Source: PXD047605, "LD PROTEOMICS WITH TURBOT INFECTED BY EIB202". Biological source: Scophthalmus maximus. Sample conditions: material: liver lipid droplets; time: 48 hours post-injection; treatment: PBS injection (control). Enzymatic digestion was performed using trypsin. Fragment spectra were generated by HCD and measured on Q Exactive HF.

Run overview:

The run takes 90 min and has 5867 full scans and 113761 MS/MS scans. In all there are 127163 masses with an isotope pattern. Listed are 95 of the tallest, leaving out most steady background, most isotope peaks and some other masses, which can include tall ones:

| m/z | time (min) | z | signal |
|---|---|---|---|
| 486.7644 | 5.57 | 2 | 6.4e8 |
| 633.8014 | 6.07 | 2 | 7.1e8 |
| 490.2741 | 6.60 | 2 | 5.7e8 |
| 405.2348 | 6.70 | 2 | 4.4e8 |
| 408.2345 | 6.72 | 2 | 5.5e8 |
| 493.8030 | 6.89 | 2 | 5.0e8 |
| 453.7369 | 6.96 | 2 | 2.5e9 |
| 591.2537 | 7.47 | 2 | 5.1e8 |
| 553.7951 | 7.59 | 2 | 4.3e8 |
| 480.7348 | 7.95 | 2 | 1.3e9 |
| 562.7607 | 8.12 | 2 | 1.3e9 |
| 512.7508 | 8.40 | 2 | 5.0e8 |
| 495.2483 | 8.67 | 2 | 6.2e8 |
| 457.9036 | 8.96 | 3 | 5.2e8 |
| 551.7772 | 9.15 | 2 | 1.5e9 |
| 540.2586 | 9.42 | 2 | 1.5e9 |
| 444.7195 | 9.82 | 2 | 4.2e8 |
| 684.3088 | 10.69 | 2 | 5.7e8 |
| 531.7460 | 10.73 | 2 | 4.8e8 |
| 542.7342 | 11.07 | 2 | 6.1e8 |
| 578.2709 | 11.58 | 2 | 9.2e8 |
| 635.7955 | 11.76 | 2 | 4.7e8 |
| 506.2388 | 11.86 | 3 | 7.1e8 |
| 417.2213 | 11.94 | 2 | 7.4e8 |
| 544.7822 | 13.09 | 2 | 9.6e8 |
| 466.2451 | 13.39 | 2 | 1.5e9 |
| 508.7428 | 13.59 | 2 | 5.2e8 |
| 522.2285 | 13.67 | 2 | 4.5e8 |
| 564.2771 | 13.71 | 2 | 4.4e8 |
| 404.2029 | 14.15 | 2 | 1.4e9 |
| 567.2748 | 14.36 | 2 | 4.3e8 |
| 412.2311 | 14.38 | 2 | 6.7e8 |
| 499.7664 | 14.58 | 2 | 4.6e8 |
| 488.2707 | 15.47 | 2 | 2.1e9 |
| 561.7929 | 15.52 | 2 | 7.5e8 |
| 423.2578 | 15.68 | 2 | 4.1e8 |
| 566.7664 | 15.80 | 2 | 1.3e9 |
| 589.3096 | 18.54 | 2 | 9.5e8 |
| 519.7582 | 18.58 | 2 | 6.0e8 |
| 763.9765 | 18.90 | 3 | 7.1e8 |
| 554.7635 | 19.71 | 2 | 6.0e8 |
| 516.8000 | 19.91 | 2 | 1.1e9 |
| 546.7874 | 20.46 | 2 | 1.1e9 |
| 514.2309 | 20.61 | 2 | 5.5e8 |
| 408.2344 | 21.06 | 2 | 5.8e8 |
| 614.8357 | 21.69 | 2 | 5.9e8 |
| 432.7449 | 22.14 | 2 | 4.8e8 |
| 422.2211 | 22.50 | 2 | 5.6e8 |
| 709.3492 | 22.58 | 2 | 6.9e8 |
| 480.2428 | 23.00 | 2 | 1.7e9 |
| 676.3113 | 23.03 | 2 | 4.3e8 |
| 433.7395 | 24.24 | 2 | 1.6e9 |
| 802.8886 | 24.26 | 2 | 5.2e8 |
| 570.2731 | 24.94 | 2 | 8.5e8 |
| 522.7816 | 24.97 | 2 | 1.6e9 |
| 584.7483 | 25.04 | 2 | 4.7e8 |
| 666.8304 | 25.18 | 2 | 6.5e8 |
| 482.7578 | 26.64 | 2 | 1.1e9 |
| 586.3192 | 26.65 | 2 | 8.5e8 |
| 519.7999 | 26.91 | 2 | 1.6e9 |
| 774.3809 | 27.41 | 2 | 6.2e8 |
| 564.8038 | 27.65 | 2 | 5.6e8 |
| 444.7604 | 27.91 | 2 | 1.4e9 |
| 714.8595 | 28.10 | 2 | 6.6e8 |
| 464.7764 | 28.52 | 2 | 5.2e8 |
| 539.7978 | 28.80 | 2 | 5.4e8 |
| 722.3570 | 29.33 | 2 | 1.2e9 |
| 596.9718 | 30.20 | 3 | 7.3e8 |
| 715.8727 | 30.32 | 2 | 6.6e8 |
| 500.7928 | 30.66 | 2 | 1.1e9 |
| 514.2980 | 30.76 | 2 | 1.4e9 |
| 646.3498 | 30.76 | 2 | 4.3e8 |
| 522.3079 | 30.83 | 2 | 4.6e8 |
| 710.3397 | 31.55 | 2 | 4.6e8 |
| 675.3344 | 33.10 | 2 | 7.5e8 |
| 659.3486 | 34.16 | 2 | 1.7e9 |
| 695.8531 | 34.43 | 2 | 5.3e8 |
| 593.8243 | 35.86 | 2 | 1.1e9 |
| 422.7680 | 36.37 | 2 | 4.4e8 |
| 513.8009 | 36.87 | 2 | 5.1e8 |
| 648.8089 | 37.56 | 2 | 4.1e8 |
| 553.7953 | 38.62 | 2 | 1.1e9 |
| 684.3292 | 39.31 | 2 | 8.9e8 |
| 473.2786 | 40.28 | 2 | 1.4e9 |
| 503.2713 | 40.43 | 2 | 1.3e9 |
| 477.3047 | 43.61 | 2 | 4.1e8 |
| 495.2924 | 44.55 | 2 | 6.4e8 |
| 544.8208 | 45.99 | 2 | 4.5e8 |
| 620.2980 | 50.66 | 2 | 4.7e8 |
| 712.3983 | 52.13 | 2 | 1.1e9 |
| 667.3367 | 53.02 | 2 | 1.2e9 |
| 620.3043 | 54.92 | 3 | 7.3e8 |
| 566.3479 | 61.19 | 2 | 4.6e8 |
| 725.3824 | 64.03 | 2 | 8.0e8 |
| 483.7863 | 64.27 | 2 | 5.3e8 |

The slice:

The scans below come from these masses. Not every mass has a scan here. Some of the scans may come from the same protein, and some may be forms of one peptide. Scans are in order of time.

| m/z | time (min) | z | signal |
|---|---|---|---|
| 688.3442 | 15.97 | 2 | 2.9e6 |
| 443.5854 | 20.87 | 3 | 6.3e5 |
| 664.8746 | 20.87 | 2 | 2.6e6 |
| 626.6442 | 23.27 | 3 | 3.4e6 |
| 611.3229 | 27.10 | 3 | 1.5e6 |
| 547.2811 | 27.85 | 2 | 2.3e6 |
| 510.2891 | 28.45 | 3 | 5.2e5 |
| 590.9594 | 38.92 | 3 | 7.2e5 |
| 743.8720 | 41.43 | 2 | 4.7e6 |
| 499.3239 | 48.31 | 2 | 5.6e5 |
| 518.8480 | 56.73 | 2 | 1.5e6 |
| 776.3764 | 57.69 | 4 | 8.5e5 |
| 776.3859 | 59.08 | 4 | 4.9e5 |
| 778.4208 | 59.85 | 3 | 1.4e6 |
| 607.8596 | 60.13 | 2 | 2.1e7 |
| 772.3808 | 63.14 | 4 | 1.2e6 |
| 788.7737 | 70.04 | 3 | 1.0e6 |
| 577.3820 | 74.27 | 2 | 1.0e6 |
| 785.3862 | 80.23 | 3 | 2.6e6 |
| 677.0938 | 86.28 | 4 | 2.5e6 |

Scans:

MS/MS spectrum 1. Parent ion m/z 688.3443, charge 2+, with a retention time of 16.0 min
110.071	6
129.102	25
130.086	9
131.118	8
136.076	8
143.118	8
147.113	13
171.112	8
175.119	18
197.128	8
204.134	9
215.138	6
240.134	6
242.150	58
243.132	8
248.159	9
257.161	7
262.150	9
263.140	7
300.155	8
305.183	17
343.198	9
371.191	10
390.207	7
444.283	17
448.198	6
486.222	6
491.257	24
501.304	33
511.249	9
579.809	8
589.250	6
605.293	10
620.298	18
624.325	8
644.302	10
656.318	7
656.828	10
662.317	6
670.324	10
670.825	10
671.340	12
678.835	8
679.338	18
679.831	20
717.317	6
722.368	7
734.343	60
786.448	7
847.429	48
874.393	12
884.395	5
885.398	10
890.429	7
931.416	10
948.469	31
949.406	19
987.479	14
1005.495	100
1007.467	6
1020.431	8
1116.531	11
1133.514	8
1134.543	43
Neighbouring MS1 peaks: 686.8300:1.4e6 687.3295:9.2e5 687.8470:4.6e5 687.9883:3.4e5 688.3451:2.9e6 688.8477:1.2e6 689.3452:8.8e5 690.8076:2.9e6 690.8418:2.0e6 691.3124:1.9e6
Matched peaks: 175.119 -> y1; 262.150 -> y2; 390.207 -> y3; 491.257 -> y4; 620.298 -> y5; 734.343 -> y6; 847.429 -> y7; 948.469 -> y8; 1005.495 -> y9; 1134.543 -> y10; 624.325 -> y11^2; 242.150 -> b3; 371.191 -> b4; 717.317 -> y6-NH3; 987.479 -> y9-H2O; 1116.531 -> y10-H2O; 644.302 -> y12-NH3^2; 511.249 -> b6-H2O; 343.198 -> a4; 679.338 -> precursor-H2O^2; 679.831 -> precursor-NH3^2; 143.118 -> int(GL-CO); 171.112 -> int(GL); 197.128 -> int(TL-H2O); 215.138 -> int(TL); 243.132 -> int(LE); 300.155 -> int(GLE)
Hits:
1. AGLEGTLNETQSR (confidence 99%)

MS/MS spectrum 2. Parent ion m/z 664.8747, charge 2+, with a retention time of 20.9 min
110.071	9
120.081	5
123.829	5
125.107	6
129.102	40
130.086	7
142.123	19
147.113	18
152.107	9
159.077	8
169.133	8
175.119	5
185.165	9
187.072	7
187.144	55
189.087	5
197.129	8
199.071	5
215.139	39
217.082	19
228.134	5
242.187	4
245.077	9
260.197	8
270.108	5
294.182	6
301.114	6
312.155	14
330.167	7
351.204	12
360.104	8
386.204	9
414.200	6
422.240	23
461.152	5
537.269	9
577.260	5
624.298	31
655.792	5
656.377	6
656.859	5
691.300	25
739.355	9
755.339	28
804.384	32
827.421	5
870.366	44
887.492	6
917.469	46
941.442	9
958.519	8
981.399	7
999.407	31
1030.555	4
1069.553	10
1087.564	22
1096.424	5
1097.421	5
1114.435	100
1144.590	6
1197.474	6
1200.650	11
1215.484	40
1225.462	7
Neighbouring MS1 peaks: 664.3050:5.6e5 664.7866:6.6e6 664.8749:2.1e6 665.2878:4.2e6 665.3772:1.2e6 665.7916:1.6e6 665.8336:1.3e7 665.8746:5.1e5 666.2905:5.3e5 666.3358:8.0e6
Matched peaks: 147.113 -> y1; 260.197 -> y2; 887.492 -> y8; 958.519 -> y9; 1087.564 -> y10; 1200.650 -> y11; 242.187 -> b2; 827.421 -> b8; 1069.553 -> b10; 129.102 -> y1-H2O; 130.086 -> y1-NH3
Hits:
1. KLEAANAELELK (confidence 90%)
Probable co-eluting peptide: LTDEDMSDAGFK, charge 2, m/z 664.79; its peaks: 215.139 -> b2; 294.182 -> y2; 330.167 -> b3; 351.204 -> y3; 422.240 -> y4; 537.269 -> y5; 624.298 -> y6; 755.339 -> y7; 870.366 -> y8; 999.407 -> y9; 1114.435 -> y10; 1215.484 -> y11

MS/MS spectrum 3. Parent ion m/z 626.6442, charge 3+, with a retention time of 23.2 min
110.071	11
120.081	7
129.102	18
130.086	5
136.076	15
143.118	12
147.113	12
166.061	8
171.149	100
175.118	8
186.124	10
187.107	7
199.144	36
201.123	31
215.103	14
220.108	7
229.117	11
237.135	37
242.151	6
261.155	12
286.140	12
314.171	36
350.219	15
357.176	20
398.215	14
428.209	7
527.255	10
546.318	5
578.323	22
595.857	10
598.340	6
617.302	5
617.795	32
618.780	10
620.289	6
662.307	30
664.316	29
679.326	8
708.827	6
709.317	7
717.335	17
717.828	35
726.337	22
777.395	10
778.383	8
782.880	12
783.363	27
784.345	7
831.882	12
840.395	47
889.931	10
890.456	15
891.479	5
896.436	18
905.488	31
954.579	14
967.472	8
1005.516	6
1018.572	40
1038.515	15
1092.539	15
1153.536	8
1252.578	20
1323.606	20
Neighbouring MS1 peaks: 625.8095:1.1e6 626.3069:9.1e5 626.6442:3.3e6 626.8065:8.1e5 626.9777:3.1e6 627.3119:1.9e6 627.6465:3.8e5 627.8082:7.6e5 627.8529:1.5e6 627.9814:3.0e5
Matched peaks: 147.113 -> y1; 261.155 -> y2; 398.215 -> y3; 527.255 -> y4; 664.316 -> y5; 777.395 -> y6; 1005.516 -> y8; 1092.539 -> y9; 1252.578 -> y10; 1323.606 -> y11; 662.307 -> y11^2; 726.337 -> y12^2; 782.880 -> y13^2; 840.395 -> y14^2; 889.931 -> y15^2; 199.144 -> b2; 314.171 -> b3; 129.102 -> y1-H2O; 130.086 -> y1-NH3; 617.795 -> y10-H2O^2; 717.335 -> y12-H2O^2; 717.828 -> y12-NH3^2; 831.882 -> y14-NH3^2; 171.149 -> a2; 187.107 -> int(VD-CO); 201.123 -> int(DI-CO); 215.103 -> int(VD); 229.117 -> int(DI); 242.151 -> int(IQ); 357.176 -> int(DIQ); 110.071 -> immonium H
Hits:
1. VVDIQAC[+57.0215]SDLIHEHNK (confidence 99%)

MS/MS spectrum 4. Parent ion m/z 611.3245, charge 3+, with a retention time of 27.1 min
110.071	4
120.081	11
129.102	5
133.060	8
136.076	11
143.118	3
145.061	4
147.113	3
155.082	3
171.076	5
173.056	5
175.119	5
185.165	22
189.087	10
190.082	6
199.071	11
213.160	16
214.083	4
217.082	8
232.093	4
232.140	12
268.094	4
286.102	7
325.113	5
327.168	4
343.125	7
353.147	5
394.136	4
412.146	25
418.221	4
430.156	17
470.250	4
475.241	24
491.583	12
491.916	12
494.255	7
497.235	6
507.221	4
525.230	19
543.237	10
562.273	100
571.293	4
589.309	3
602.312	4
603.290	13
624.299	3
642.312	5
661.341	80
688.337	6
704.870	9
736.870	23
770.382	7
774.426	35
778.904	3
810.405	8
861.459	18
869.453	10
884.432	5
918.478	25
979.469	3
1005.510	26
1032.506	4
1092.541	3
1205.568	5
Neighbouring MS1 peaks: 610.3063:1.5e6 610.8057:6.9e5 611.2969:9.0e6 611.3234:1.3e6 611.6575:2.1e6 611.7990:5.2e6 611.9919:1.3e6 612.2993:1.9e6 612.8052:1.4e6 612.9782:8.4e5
Matched peaks: 147.113 -> y1; 884.432 -> y7; 1205.568 -> y10; 603.290 -> y10^2; 688.337 -> y12^2; 736.870 -> y13^2; 491.583 -> y13^3; 810.405 -> y14^2; 213.160 -> b2; 129.102 -> y1-H2O; 571.293 -> y10-CH4SO^2; 704.870 -> y13-CH4SO^2; 185.165 -> a2; 110.071 -> immonium H; 120.081 -> immonium F; 491.916 -> y13^3 isotope
Hits:
1. VIFPGLPSHPQHEVM[+15.9949]K (confidence 90%)
Probable co-eluting peptide: ESSGSLVSGWGR, charge 2, m/z 611.30; its peaks: 175.119 -> y1; 217.082 -> b2; 232.140 -> y2; 418.221 -> y3; 475.241 -> y4; 562.273 -> y5; 661.341 -> y6; 774.426 -> y7; 861.459 -> y8; 918.478 -> y9; 1005.510 -> y10; 1092.541 -> y11

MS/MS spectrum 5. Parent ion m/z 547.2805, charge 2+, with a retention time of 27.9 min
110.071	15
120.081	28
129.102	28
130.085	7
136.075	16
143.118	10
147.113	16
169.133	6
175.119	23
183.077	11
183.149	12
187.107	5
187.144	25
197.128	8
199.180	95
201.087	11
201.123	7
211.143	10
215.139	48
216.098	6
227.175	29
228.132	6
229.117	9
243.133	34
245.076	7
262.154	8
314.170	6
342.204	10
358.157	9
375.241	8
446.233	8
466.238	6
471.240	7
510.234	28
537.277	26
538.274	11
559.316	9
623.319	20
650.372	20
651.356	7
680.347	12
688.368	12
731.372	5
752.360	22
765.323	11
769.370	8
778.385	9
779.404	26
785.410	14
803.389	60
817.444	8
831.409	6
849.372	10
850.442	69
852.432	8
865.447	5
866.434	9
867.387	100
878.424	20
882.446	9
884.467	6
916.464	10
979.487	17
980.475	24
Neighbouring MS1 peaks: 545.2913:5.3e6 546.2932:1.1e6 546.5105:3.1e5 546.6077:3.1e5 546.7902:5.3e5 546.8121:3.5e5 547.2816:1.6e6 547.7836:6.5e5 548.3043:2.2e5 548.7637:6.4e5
Matched peaks: 175.119 -> y1; 262.154 -> y2; 510.234 -> y4; 623.319 -> y5; 752.360 -> y6; 867.387 -> y7; 980.475 -> y8; 227.175 -> b2; 342.204 -> b3; 471.240 -> b4; 446.233 -> y4-CH4SO; 559.316 -> y5-CH4SO; 803.389 -> y7-CH4SO; 849.372 -> y7-H2O; 199.180 -> a2; 538.274 -> precursor-H2O^2
Hits:
1. LLDELTM[+15.9949]SR (confidence 99%)

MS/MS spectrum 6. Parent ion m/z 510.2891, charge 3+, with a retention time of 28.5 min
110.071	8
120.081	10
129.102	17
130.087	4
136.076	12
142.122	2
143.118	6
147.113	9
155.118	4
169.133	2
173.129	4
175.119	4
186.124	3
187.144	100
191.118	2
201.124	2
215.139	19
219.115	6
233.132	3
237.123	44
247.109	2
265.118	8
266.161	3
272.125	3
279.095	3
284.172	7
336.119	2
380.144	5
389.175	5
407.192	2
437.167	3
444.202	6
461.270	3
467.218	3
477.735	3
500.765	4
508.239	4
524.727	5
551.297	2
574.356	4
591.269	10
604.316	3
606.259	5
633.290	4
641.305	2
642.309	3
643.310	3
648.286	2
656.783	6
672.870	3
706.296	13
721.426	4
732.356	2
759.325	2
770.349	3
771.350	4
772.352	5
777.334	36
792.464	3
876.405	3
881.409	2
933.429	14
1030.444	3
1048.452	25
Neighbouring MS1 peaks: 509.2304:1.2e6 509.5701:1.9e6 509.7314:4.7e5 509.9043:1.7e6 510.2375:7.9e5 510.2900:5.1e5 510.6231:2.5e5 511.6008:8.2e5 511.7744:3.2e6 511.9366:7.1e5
Matched peaks: 147.113 -> y1; 461.270 -> y4; 574.356 -> y5; 721.426 -> y6; 792.464 -> y7; 186.124 -> b2; 129.102 -> y1-H2O; 130.087 -> y1-NH3; 110.071 -> immonium H; 120.081 -> immonium F
Hits:
1. GKLEHATAFLSNLK (confidence 90%)

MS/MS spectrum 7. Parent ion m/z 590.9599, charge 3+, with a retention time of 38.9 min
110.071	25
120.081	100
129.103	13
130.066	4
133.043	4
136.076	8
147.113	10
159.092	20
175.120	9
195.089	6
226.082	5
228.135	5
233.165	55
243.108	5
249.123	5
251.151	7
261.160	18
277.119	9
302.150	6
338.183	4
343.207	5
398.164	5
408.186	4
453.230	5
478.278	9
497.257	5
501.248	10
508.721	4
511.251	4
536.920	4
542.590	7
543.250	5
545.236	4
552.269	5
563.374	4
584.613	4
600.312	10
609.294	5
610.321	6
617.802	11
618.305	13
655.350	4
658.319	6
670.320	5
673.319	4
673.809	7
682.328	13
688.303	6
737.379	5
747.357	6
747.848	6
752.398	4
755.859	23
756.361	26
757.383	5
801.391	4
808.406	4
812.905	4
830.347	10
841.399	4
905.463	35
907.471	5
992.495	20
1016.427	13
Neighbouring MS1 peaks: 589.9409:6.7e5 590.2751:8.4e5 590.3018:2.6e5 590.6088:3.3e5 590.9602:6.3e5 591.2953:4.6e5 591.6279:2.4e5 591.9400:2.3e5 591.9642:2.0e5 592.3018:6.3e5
Matched peaks: 175.120 -> y1; 338.183 -> y2; 501.248 -> y3; 600.312 -> y4; 737.379 -> y5; 808.406 -> y6; 905.463 -> y7; 453.230 -> y7^2; 992.495 -> y8; 617.802 -> y10^2; 682.328 -> y11^2; 755.859 -> y12^2; 261.160 -> b2; 552.269 -> y9-NH3^2; 609.294 -> y10-NH3^2; 673.319 -> y11-H2O^2; 673.809 -> y11-NH3^2; 747.357 -> y12-NH3^2; 233.165 -> a2; 243.108 -> int(NQ); 249.123 -> int(FE-CO); 277.119 -> int(FE); 110.071 -> immonium H; 120.081 -> immonium F; 136.076 -> immonium Y; 618.305 -> y10^2 isotope; 756.361 -> y12^2 isotope
Hits:
1. FLFENQSPAHVYYR (confidence 99%)
Probable co-eluting peptide: FPNADLVWC[+57.0215]QEEHK, charge 3, m/z 591.61; its peaks: 147.113 -> y1; 545.236 -> b5; 658.319 -> b6; 670.320 -> y5; 757.383 -> b7; 830.347 -> y6; 1016.427 -> y7

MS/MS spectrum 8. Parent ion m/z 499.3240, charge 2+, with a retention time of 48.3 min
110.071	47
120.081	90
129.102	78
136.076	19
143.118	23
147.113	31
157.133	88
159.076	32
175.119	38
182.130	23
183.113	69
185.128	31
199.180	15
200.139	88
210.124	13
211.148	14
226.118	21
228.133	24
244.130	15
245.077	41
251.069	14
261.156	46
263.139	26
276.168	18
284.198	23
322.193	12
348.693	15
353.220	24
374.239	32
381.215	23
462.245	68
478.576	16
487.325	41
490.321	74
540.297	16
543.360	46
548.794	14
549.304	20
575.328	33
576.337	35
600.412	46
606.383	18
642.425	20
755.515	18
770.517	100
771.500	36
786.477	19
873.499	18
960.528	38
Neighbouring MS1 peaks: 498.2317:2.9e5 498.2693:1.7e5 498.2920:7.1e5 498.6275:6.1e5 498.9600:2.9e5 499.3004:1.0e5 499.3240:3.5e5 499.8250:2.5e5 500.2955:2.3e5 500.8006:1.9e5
Matched peaks: 147.113 -> y1; 261.156 -> y2; 374.239 -> y3; 487.325 -> y4; 600.412 -> y5; 770.517 -> y7; 228.133 -> b2; 129.102 -> y1-H2O; 244.130 -> y2-NH3; 210.124 -> b2-H2O; 381.215 -> b4-NH3; 200.139 -> a2; 490.321 -> precursor-H2O^2; 284.198 -> int(GLL)
Hits:
1. QVGLLLLNK (confidence 99%)

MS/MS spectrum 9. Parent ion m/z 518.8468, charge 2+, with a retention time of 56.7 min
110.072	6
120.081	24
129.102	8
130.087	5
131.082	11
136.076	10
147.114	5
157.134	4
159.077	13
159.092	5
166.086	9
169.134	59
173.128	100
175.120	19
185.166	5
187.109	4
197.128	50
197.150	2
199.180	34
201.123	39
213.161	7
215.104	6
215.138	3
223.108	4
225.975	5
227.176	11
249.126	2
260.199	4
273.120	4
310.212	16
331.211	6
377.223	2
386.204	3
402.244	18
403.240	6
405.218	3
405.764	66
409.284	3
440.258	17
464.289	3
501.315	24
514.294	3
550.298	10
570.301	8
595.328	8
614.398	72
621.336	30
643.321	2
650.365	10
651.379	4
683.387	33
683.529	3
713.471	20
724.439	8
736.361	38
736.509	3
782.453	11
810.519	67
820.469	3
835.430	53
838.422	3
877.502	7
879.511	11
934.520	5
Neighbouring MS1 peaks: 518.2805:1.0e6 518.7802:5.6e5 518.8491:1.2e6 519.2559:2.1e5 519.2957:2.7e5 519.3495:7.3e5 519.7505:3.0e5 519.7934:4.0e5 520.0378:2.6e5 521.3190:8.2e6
Matched peaks: 175.120 -> y1; 331.211 -> y3; 402.244 -> y4; 501.315 -> y5; 614.398 -> y6; 713.471 -> y7; 810.519 -> y8; 405.764 -> y8^2; 227.176 -> b2; 199.180 -> a2; 310.212 -> int(LPV); 409.284 -> int(PVLV)
Hits:
1. LLPVLVAGVR (confidence 99%)
Probable co-eluting peptide: SIVDAFLDR, charge 2, m/z 518.28; its peaks: 201.123 -> b2; 550.298 -> y4; 621.336 -> y5; 736.361 -> y6; 835.430 -> y7

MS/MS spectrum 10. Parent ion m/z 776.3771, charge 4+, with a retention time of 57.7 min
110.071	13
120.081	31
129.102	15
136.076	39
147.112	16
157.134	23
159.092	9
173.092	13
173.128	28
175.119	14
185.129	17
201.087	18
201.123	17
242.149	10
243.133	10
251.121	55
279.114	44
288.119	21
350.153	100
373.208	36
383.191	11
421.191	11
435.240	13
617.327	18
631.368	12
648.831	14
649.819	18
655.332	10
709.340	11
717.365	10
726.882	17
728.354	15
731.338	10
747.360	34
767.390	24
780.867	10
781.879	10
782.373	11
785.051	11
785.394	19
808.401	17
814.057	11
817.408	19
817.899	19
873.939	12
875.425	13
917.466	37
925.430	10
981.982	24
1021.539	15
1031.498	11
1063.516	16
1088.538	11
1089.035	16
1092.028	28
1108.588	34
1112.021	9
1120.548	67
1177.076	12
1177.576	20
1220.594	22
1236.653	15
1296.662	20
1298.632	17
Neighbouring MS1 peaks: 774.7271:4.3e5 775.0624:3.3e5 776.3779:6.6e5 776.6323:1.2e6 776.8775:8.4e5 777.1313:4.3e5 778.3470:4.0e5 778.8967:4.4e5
Matched peaks: 147.112 -> y1; 373.208 -> y3; 767.390 -> y7; 1296.662 -> y12; 648.831 -> y12^2; 717.365 -> y13^2; 781.879 -> y14^2; 817.408 -> y15^2; 873.939 -> y16^2; 917.466 -> y17^2; 981.982 -> y18^2; 1063.516 -> y19^2; 709.340 -> y19^3; 1092.028 -> y20^2; 728.354 -> y20^3; 1120.548 -> y21^2; 747.360 -> y21^3; 1177.076 -> y22^2; 785.051 -> y22^3; 1220.594 -> y23^2; 814.057 -> y23^3; 279.114 -> b2; 350.153 -> b3; 129.102 -> y1-H2O; 808.401 -> y15-H2O^2; 1088.538 -> y21-CH4SO^2; 1112.021 -> y21-NH3^2; 251.121 -> a2; 157.134 -> int(AI-CO); 173.092 -> int(AE-CO); 173.128 -> int(SL-CO); 185.129 -> int(AI); 201.087 -> int(AE); 201.123 -> int(SL); 288.119 -> int(AES); 110.071 -> immonium H; 120.081 -> immonium F; 136.076 -> immonium Y; 1089.035 -> y21-CH4SO^2 isotope; 1177.576 -> y22^2 isotope
Hits:
1. MFAIAESLGGYESLAEHPAIM[+15.9949]THASVPEK (confidence 99%)

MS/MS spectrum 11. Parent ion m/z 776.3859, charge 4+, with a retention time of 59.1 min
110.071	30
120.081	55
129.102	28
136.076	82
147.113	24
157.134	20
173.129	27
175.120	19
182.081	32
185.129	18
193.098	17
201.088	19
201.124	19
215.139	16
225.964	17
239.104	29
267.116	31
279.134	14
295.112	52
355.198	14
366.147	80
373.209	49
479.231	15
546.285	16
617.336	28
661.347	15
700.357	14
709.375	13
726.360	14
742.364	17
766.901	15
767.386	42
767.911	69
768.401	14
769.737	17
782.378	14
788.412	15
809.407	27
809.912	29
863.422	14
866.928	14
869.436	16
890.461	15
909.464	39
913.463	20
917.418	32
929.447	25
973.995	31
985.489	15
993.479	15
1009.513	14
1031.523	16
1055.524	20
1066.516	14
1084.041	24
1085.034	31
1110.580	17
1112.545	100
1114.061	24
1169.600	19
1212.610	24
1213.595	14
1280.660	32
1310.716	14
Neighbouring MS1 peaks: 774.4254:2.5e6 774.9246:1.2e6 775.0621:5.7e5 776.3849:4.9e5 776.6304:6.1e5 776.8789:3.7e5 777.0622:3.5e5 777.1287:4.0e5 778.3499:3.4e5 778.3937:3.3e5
Matched peaks: 147.113 -> y1; 373.209 -> y3; 1280.660 -> y12; 709.375 -> y13^2; 809.407 -> y15^2; 909.464 -> y17^2; 973.995 -> y18^2; 1055.524 -> y19^2; 1084.041 -> y20^2; 1112.545 -> y21^2; 1212.610 -> y23^2; 295.112 -> b2; 366.147 -> b3; 479.231 -> b4; 993.479 -> b10; 129.102 -> y1-H2O; 355.198 -> y3-H2O; 700.357 -> y13-H2O^2; 267.116 -> a2; 157.134 -> int(AI-CO); 173.129 -> int(SL-CO); 185.129 -> int(AI); 201.088 -> int(AE); 201.124 -> int(SL); 110.071 -> immonium H; 120.081 -> immonium F; 136.076 -> immonium Y; 809.912 -> y15^2 isotope
Hits:
1. M[+15.9949]FAIAESLGGYESLAEHPAIMTHASVPEK (confidence 90%)

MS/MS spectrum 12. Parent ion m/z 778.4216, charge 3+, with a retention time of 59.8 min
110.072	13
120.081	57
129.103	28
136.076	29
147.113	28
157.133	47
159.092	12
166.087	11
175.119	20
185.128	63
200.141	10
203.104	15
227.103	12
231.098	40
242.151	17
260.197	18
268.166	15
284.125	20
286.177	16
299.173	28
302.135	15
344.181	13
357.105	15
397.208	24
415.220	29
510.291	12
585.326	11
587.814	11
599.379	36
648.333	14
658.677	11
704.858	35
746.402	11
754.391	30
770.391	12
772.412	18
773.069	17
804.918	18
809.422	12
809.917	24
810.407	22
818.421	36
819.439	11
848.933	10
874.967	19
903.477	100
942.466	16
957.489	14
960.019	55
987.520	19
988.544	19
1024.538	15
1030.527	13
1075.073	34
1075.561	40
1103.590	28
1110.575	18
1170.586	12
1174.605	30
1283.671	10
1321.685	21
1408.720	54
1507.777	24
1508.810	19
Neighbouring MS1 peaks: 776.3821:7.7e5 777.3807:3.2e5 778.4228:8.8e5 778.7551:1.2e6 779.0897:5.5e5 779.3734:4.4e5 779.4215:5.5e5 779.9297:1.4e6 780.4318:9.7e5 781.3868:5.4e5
Matched peaks: 147.113 -> y1; 260.197 -> y2; 599.379 -> y5; 988.544 -> y8; 1103.590 -> y9; 1174.605 -> y10; 587.814 -> y10^2; 1321.685 -> y11; 1408.720 -> y12; 704.858 -> y12^2; 1507.777 -> y13; 754.391 -> y13^2; 818.421 -> y14^2; 874.967 -> y15^2; 903.477 -> y16^2; 960.019 -> y17^2; 1024.538 -> y18^2; 1075.073 -> y19^2; 1110.575 -> y20^2; 185.128 -> b2; 286.177 -> b3; 415.220 -> b4; 585.326 -> b6; 129.103 -> y1-H2O; 809.422 -> y14-H2O^2; 809.917 -> y14-NH3^2; 268.166 -> b3-H2O; 397.208 -> b4-H2O; 510.291 -> b5-H2O; 157.133 -> a2; 772.412 -> precursor-H2O^3; 203.104 -> int(TE-CO); 227.103 -> int(PE); 231.098 -> int(TE); 242.151 -> int(LQ); 284.125 -> int(ATE-H2O); 299.173 -> int(GLQ); 302.135 -> int(ATE); 344.181 -> int(TEL); 120.081 -> immonium F
Hits:
1. IATELGLQVSFADC[+57.0215]TKPELLK (confidence 99%)

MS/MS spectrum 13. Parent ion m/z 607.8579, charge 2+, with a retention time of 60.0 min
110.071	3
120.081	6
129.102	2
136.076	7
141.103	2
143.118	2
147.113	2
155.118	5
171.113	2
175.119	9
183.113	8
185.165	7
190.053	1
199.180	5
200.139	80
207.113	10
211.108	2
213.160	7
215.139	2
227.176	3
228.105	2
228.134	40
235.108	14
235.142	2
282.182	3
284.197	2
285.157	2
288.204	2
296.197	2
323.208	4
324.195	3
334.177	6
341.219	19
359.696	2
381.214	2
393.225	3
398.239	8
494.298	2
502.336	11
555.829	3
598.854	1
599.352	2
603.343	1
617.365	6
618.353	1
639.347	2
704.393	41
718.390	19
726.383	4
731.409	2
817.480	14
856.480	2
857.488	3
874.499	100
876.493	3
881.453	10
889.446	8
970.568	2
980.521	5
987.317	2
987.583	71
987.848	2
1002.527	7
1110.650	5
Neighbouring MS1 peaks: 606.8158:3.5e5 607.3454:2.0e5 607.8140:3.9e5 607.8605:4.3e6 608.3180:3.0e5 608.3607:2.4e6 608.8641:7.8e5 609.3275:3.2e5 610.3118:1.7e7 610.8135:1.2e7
Matched peaks: 175.119 -> y1; 288.204 -> y2; 502.336 -> y4; 617.365 -> y5; 704.393 -> y6; 817.480 -> y7; 874.499 -> y8; 987.583 -> y9; 494.298 -> y9^2; 228.134 -> b2; 341.219 -> b3; 398.239 -> b4; 856.480 -> y8-H2O; 970.568 -> y9-NH3; 211.108 -> b2-NH3; 323.208 -> b3-H2O; 324.195 -> b3-NH3; 381.214 -> b4-NH3; 200.139 -> a2; 598.854 -> precursor-H2O^2; 599.352 -> precursor-NH3^2; 143.118 -> int(LG-CO); 171.113 -> int(LG); 199.180 -> int(LL-CO); 215.139 -> int(TL); 227.176 -> int(LL); 284.197 -> int(LLG)
Hits:
1. NLLGISDTLIR (confidence 99%)
Probable co-eluting peptide: VLIYSPTFFK, charge 2, m/z 607.85; its peaks: 147.113 -> y1; 213.160 -> b2; 639.347 -> y5; 726.383 -> y6; 889.446 -> y7; 1002.527 -> y8

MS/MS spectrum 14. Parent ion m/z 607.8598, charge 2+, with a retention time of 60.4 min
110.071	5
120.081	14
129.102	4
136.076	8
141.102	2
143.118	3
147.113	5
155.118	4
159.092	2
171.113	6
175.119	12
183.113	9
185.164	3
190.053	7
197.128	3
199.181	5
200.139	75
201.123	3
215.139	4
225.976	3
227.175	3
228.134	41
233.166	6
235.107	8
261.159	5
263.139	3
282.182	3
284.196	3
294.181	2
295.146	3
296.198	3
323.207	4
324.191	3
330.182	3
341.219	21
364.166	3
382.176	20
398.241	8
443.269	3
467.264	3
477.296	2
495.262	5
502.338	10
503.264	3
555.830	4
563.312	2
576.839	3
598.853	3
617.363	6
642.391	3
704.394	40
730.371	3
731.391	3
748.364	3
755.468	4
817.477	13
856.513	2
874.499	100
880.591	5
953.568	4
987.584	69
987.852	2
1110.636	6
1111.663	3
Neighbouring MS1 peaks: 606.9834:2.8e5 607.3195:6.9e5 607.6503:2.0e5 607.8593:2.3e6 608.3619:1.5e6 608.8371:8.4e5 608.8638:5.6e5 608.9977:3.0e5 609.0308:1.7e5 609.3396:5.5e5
The same precursor as scan 13 and at about the same time. The peaks in common include that scan's b4, y1, y4, y5, y6, y7, y8 and y9.
Matched peaks: 175.119 -> y1; 502.338 -> y4; 617.363 -> y5; 704.394 -> y6; 817.477 -> y7; 874.499 -> y8; 987.584 -> y9; 228.134 -> b2; 341.219 -> b3; 398.241 -> b4; 323.207 -> b3-H2O; 324.191 -> b3-NH3; 200.139 -> a2; 598.853 -> precursor-H2O^2; 143.118 -> int(LG-CO); 171.113 -> int(LG); 183.113 -> int(IS-H2O); 197.128 -> int(TL-H2O); 199.181 -> int(LL-CO); 201.123 -> int(IS); 215.139 -> int(TL); 227.175 -> int(LL); 284.196 -> int(LLG)
Hits:
1. NLLGISDTLIR (confidence 99%)

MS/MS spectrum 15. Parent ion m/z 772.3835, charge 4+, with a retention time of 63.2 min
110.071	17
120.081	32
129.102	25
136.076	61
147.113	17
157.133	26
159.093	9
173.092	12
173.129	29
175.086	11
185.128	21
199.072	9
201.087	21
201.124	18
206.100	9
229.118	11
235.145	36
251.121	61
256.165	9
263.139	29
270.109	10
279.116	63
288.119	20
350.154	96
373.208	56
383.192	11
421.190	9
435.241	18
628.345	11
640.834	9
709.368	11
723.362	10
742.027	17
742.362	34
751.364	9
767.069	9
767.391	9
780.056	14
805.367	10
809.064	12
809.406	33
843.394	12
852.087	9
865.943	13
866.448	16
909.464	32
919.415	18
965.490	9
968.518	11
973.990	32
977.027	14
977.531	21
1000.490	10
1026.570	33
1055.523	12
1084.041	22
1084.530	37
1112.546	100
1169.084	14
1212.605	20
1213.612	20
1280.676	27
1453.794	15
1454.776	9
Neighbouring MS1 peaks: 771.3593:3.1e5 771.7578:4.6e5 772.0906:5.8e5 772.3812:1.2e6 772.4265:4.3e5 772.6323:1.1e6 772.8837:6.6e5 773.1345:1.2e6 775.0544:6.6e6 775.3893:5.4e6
Relative to scan 10, this peptide measures about 15.97 Da lighter. Shared peaks include scan 10's b2, b3, y1, y3 and y7. Shifted by that mass, divided by the ion's charge: scan 10's y12 to 1280.676, y12^2 to 640.834, y13^2 to 709.368, y15^2 to 809.406, y16^2 to 865.943.
Matched peaks: 147.113 -> y1; 373.208 -> y3; 767.391 -> y7; 1280.676 -> y12; 640.834 -> y12^2; 709.368 -> y13^2; 809.406 -> y15^2; 865.943 -> y16^2; 909.464 -> y17^2; 973.990 -> y18^2; 1055.523 -> y19^2; 1084.041 -> y20^2; 1112.546 -> y21^2; 742.027 -> y21^3; 1169.084 -> y22^2; 1212.605 -> y23^2; 279.116 -> b2; 350.154 -> b3; 843.394 -> b24^3; 129.102 -> y1-H2O; 965.490 -> y18-NH3^2; 251.121 -> a2; 157.133 -> int(AI-CO); 173.092 -> int(AE-CO); 173.129 -> int(SL-CO); 185.128 -> int(AI); 201.087 -> int(AE); 201.124 -> int(SL); 256.165 -> int(AIA); 270.109 -> int(AES-H2O); 288.119 -> int(AES); 110.071 -> immonium H; 120.081 -> immonium F; 136.076 -> immonium Y; 742.362 -> y21^3 isotope; 866.448 -> y16^2 isotope
Hits:
1. MFAIAESLGGYESLAEHPAIMTHASVPEK (confidence 99%)

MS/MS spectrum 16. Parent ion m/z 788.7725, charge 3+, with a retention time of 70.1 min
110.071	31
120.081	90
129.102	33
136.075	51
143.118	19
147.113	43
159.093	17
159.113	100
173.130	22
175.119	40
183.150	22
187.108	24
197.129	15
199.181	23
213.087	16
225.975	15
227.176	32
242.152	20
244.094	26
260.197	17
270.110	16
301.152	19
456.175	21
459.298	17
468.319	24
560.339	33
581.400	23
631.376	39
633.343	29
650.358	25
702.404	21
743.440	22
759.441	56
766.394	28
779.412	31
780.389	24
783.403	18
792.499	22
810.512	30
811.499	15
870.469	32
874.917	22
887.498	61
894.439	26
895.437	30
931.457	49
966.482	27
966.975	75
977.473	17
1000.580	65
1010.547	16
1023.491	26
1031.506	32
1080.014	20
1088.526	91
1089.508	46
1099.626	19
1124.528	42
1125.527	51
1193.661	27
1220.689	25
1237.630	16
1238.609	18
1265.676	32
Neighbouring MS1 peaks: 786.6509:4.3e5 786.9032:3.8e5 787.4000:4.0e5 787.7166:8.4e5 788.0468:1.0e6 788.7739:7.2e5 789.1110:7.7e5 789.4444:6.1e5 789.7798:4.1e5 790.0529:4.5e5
Matched peaks: 147.113 -> y1; 260.197 -> y2; 459.298 -> y4; 560.339 -> y5; 631.376 -> y6; 759.441 -> y7; 887.498 -> y8; 1000.580 -> y9; 227.176 -> b2; 468.319 -> b4; 581.400 -> b5; 810.512 -> b7; 1265.676 -> b11; 129.102 -> y1-H2O; 870.469 -> y8-NH3; 792.499 -> b7-H2O; 199.181 -> a2; 301.152 -> int(QAT); 456.175 -> int(PDNE)
Hits:
1. ILLQLTQPDNEVIQQATAQLK (confidence 99%)

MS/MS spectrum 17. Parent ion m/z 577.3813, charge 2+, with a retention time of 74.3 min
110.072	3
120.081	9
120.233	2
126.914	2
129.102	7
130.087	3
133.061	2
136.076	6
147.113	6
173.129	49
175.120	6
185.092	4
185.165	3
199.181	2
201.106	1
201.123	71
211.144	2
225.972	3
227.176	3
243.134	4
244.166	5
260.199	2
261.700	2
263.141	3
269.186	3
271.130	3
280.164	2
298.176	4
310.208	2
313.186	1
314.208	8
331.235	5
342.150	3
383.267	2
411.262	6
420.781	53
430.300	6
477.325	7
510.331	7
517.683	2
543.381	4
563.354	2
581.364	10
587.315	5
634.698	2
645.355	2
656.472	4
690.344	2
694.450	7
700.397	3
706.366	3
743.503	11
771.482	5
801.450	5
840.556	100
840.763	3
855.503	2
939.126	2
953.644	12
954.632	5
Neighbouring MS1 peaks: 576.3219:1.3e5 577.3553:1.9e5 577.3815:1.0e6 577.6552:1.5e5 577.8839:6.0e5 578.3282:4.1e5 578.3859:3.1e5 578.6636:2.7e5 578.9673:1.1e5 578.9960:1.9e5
Matched peaks: 147.113 -> y1; 260.199 -> y2; 331.235 -> y3; 430.300 -> y4; 543.381 -> y5; 656.472 -> y6; 743.503 -> y7; 840.556 -> y8; 420.781 -> y8^2; 953.644 -> y9; 477.325 -> y9^2; 201.123 -> b2; 314.208 -> b3; 411.262 -> b4; 129.102 -> y1-H2O; 130.087 -> y1-NH3; 173.129 -> a2; 383.267 -> a4; 185.092 -> int(PS); 199.181 -> int(II-CO); 211.144 -> int(IP); 227.176 -> int(II); 280.164 -> int(IPS-H2O); 298.176 -> int(IPS); 510.331 -> int(PSLIV); 581.364 -> int(PSLIVA)
Hits:
1. SIIPSLIVALK (confidence 99%)

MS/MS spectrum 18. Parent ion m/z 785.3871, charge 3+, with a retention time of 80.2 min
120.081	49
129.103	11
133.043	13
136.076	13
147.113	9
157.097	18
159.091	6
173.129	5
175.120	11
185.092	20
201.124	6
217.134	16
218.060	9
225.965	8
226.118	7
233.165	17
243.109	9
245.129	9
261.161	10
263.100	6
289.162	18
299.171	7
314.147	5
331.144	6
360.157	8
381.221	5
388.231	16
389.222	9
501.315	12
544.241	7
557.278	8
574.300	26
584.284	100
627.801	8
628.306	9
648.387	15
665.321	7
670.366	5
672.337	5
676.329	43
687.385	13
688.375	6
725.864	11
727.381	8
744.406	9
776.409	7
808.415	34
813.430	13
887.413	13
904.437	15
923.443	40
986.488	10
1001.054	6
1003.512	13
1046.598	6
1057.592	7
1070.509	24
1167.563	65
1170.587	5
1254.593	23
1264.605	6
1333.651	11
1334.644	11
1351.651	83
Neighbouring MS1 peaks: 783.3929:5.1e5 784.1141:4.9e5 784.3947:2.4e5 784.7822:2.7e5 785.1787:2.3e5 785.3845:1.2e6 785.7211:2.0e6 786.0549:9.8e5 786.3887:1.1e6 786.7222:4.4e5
Matched peaks: 175.120 -> y1; 289.162 -> y2; 388.231 -> y3; 501.315 -> y4; 648.387 -> y5; 808.415 -> y6; 923.443 -> y7; 1070.509 -> y8; 1167.563 -> y9; 584.284 -> y9^2; 1254.593 -> y10; 627.801 -> y10^2; 1351.651 -> y11; 676.329 -> y11^2; 725.864 -> y12^2; 261.161 -> b2; 389.222 -> b3; 574.300 -> b5; 687.385 -> b6; 744.406 -> b7; 904.437 -> b8; 1003.512 -> b9; 1333.651 -> y11-H2O; 557.278 -> b5-NH3; 727.381 -> b7-NH3; 887.413 -> b8-NH3; 986.488 -> b9-NH3; 233.165 -> a2; 157.097 -> int(PS-CO); 185.092 -> int(PS); 217.134 -> int(PF-CO); 218.060 -> int(GC[+57.0215]); 243.109 -> int(QN); 245.129 -> int(PF); 299.171 -> int(NAL); 314.147 -> int(QNA); 331.144 -> int(LGC[+57.0215]); 360.157 -> int(PFD); 544.241 -> int(PSPFD); 120.081 -> immonium F; 133.043 -> immonium C(cam); 628.306 -> y10^2 isotope; 1334.644 -> y11-H2O isotope
Hits:
1. FLQNALGC[+57.0215]VPSPFDC[+57.0215]FLVNR (confidence 99%)

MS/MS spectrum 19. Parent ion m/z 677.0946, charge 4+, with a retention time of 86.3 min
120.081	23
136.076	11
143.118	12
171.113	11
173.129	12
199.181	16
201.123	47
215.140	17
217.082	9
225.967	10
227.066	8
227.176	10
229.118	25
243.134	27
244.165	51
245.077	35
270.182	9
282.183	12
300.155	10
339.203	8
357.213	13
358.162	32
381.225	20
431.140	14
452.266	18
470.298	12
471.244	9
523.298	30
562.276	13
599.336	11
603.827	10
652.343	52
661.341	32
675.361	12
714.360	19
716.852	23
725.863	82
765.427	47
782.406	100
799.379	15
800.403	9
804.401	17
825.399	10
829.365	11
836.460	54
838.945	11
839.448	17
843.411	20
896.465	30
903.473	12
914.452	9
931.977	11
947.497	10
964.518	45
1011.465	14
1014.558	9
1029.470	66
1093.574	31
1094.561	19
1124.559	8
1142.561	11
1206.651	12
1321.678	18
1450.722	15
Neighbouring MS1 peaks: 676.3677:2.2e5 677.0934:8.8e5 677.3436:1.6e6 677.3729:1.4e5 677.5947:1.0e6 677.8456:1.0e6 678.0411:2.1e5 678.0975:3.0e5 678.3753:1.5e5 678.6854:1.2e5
Matched peaks: 244.165 -> y2; 381.225 -> y3; 452.266 -> y4; 523.298 -> y5; 652.343 -> y6; 765.427 -> y7; 836.460 -> y8; 964.518 -> y9; 1093.574 -> y10; 1206.651 -> y11; 603.827 -> y11^2; 1321.678 -> y12; 661.341 -> y12^2; 1450.722 -> y13; 725.863 -> y13^2; 782.406 -> y14^2; 838.945 -> y15^2; 896.465 -> y16^2; 931.977 -> y17^2; 201.123 -> b2; 357.213 -> b4; 470.298 -> b5; 599.336 -> b6; 714.360 -> b7; 843.411 -> b8; 914.452 -> b9; 1029.470 -> b10; 1142.561 -> b11; 947.497 -> y9-NH3; 716.852 -> y13-H2O^2; 282.183 -> b3-H2O; 339.203 -> b4-H2O; 825.399 -> b8-H2O; 1011.465 -> b10-H2O; 1124.559 -> b11-H2O; 173.129 -> a2; 143.118 -> int(GL-CO); 171.113 -> int(GL); 199.181 -> int(II-CO); 215.140 -> int(LE-CO); 217.082 -> int(ED-CO); 227.066 -> int(ED-H2O); 227.176 -> int(II); 229.118 -> int(DI); 243.134 -> int(LE); 245.077 -> int(ED); 270.182 -> int(VGL); 300.155 -> int(GLE); 358.162 -> int(LED); 431.140 -> int(DEAD); 471.244 -> int(DIIE); 839.448 -> y15^2 isotope
Hits:
1. LSVGLEDEADIIEDLEQALEAAHPK (confidence 99%)

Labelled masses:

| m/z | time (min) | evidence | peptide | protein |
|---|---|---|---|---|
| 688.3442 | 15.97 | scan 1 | AGLEGTLNETQSR | IF rod domain-containing protein (A0A8D3AZM9) |
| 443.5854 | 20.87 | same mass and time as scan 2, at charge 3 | KLEAANAELELK | IF rod domain-containing protein (A0A8D3AZM9) |
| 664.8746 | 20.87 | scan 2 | KLEAANAELELK | IF rod domain-containing protein (A0A8D3AZM9) |
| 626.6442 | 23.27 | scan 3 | VVDIQAC[+57.0215]SDLIHEHNK | CTH |
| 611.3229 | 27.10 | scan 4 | VIFPGLPSHPQHEVM[+15.9949]K | CTH |
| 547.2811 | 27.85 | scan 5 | LLDELTM[+15.9949]SR | IF rod domain-containing protein (A0A8D3AZM9) |
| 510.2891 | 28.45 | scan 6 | GKLEHATAFLSNLK | CTH |
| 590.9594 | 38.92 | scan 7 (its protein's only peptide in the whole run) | FLFENQSPAHVYYR | U2SURP (rests on one peptide) |
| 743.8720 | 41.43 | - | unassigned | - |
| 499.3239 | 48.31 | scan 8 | QVGLLLLNK | ipo4 |
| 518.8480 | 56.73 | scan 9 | LLPVLVAGVR | ipo4 |
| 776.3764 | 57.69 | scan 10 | MFAIAESLGGYESLAEHPAIM[+15.9949]THASVPEK | CTH |
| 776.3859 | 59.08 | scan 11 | M[+15.9949]FAIAESLGGYESLAEHPAIMTHASVPEK | CTH |
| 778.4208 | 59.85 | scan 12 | IATELGLQVSFADC[+57.0215]TKPELLK | CTH |
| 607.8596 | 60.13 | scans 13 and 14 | NLLGISDTLIR | CTH |
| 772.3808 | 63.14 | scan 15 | MFAIAESLGGYESLAEHPAIMTHASVPEK | CTH |
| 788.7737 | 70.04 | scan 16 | ILLQLTQPDNEVIQQATAQLK | ipo4 |
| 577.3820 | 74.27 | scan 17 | SIIPSLIVALK | ipo4 |
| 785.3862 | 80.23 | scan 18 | FLQNALGC[+57.0215]VPSPFDC[+57.0215]FLVNR | CTH |
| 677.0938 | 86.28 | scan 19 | LSVGLEDEADIIEDLEQALEAAHPK | CTH |

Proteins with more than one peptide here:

- Scans 1, 2 and 5: 3 peptides of IF rod domain-containing protein (LOC118289140, A0A8D3AZM9). These scans cover residues 146-157, 235-243 and 364-376 of its 437 residues.
- Scans 3, 4, 6, 10, 11, 12, 13, 14, 15, 18 and 19: 8 peptides of Cystathionine gamma-lyase (CTH, A0A2U9C2L3). These scans cover residues 130-150, 172-187, 245-264, 296-311, 327-369 and 372-407 of its 409 residues.
- Scans 8, 9, 16 and 17: 4 peptides of Importin 4 (ipo4, A0A8D3BDL3). These scans cover residues 8-28, 135-143, 200-210 and 908-917 of its 1089 residues.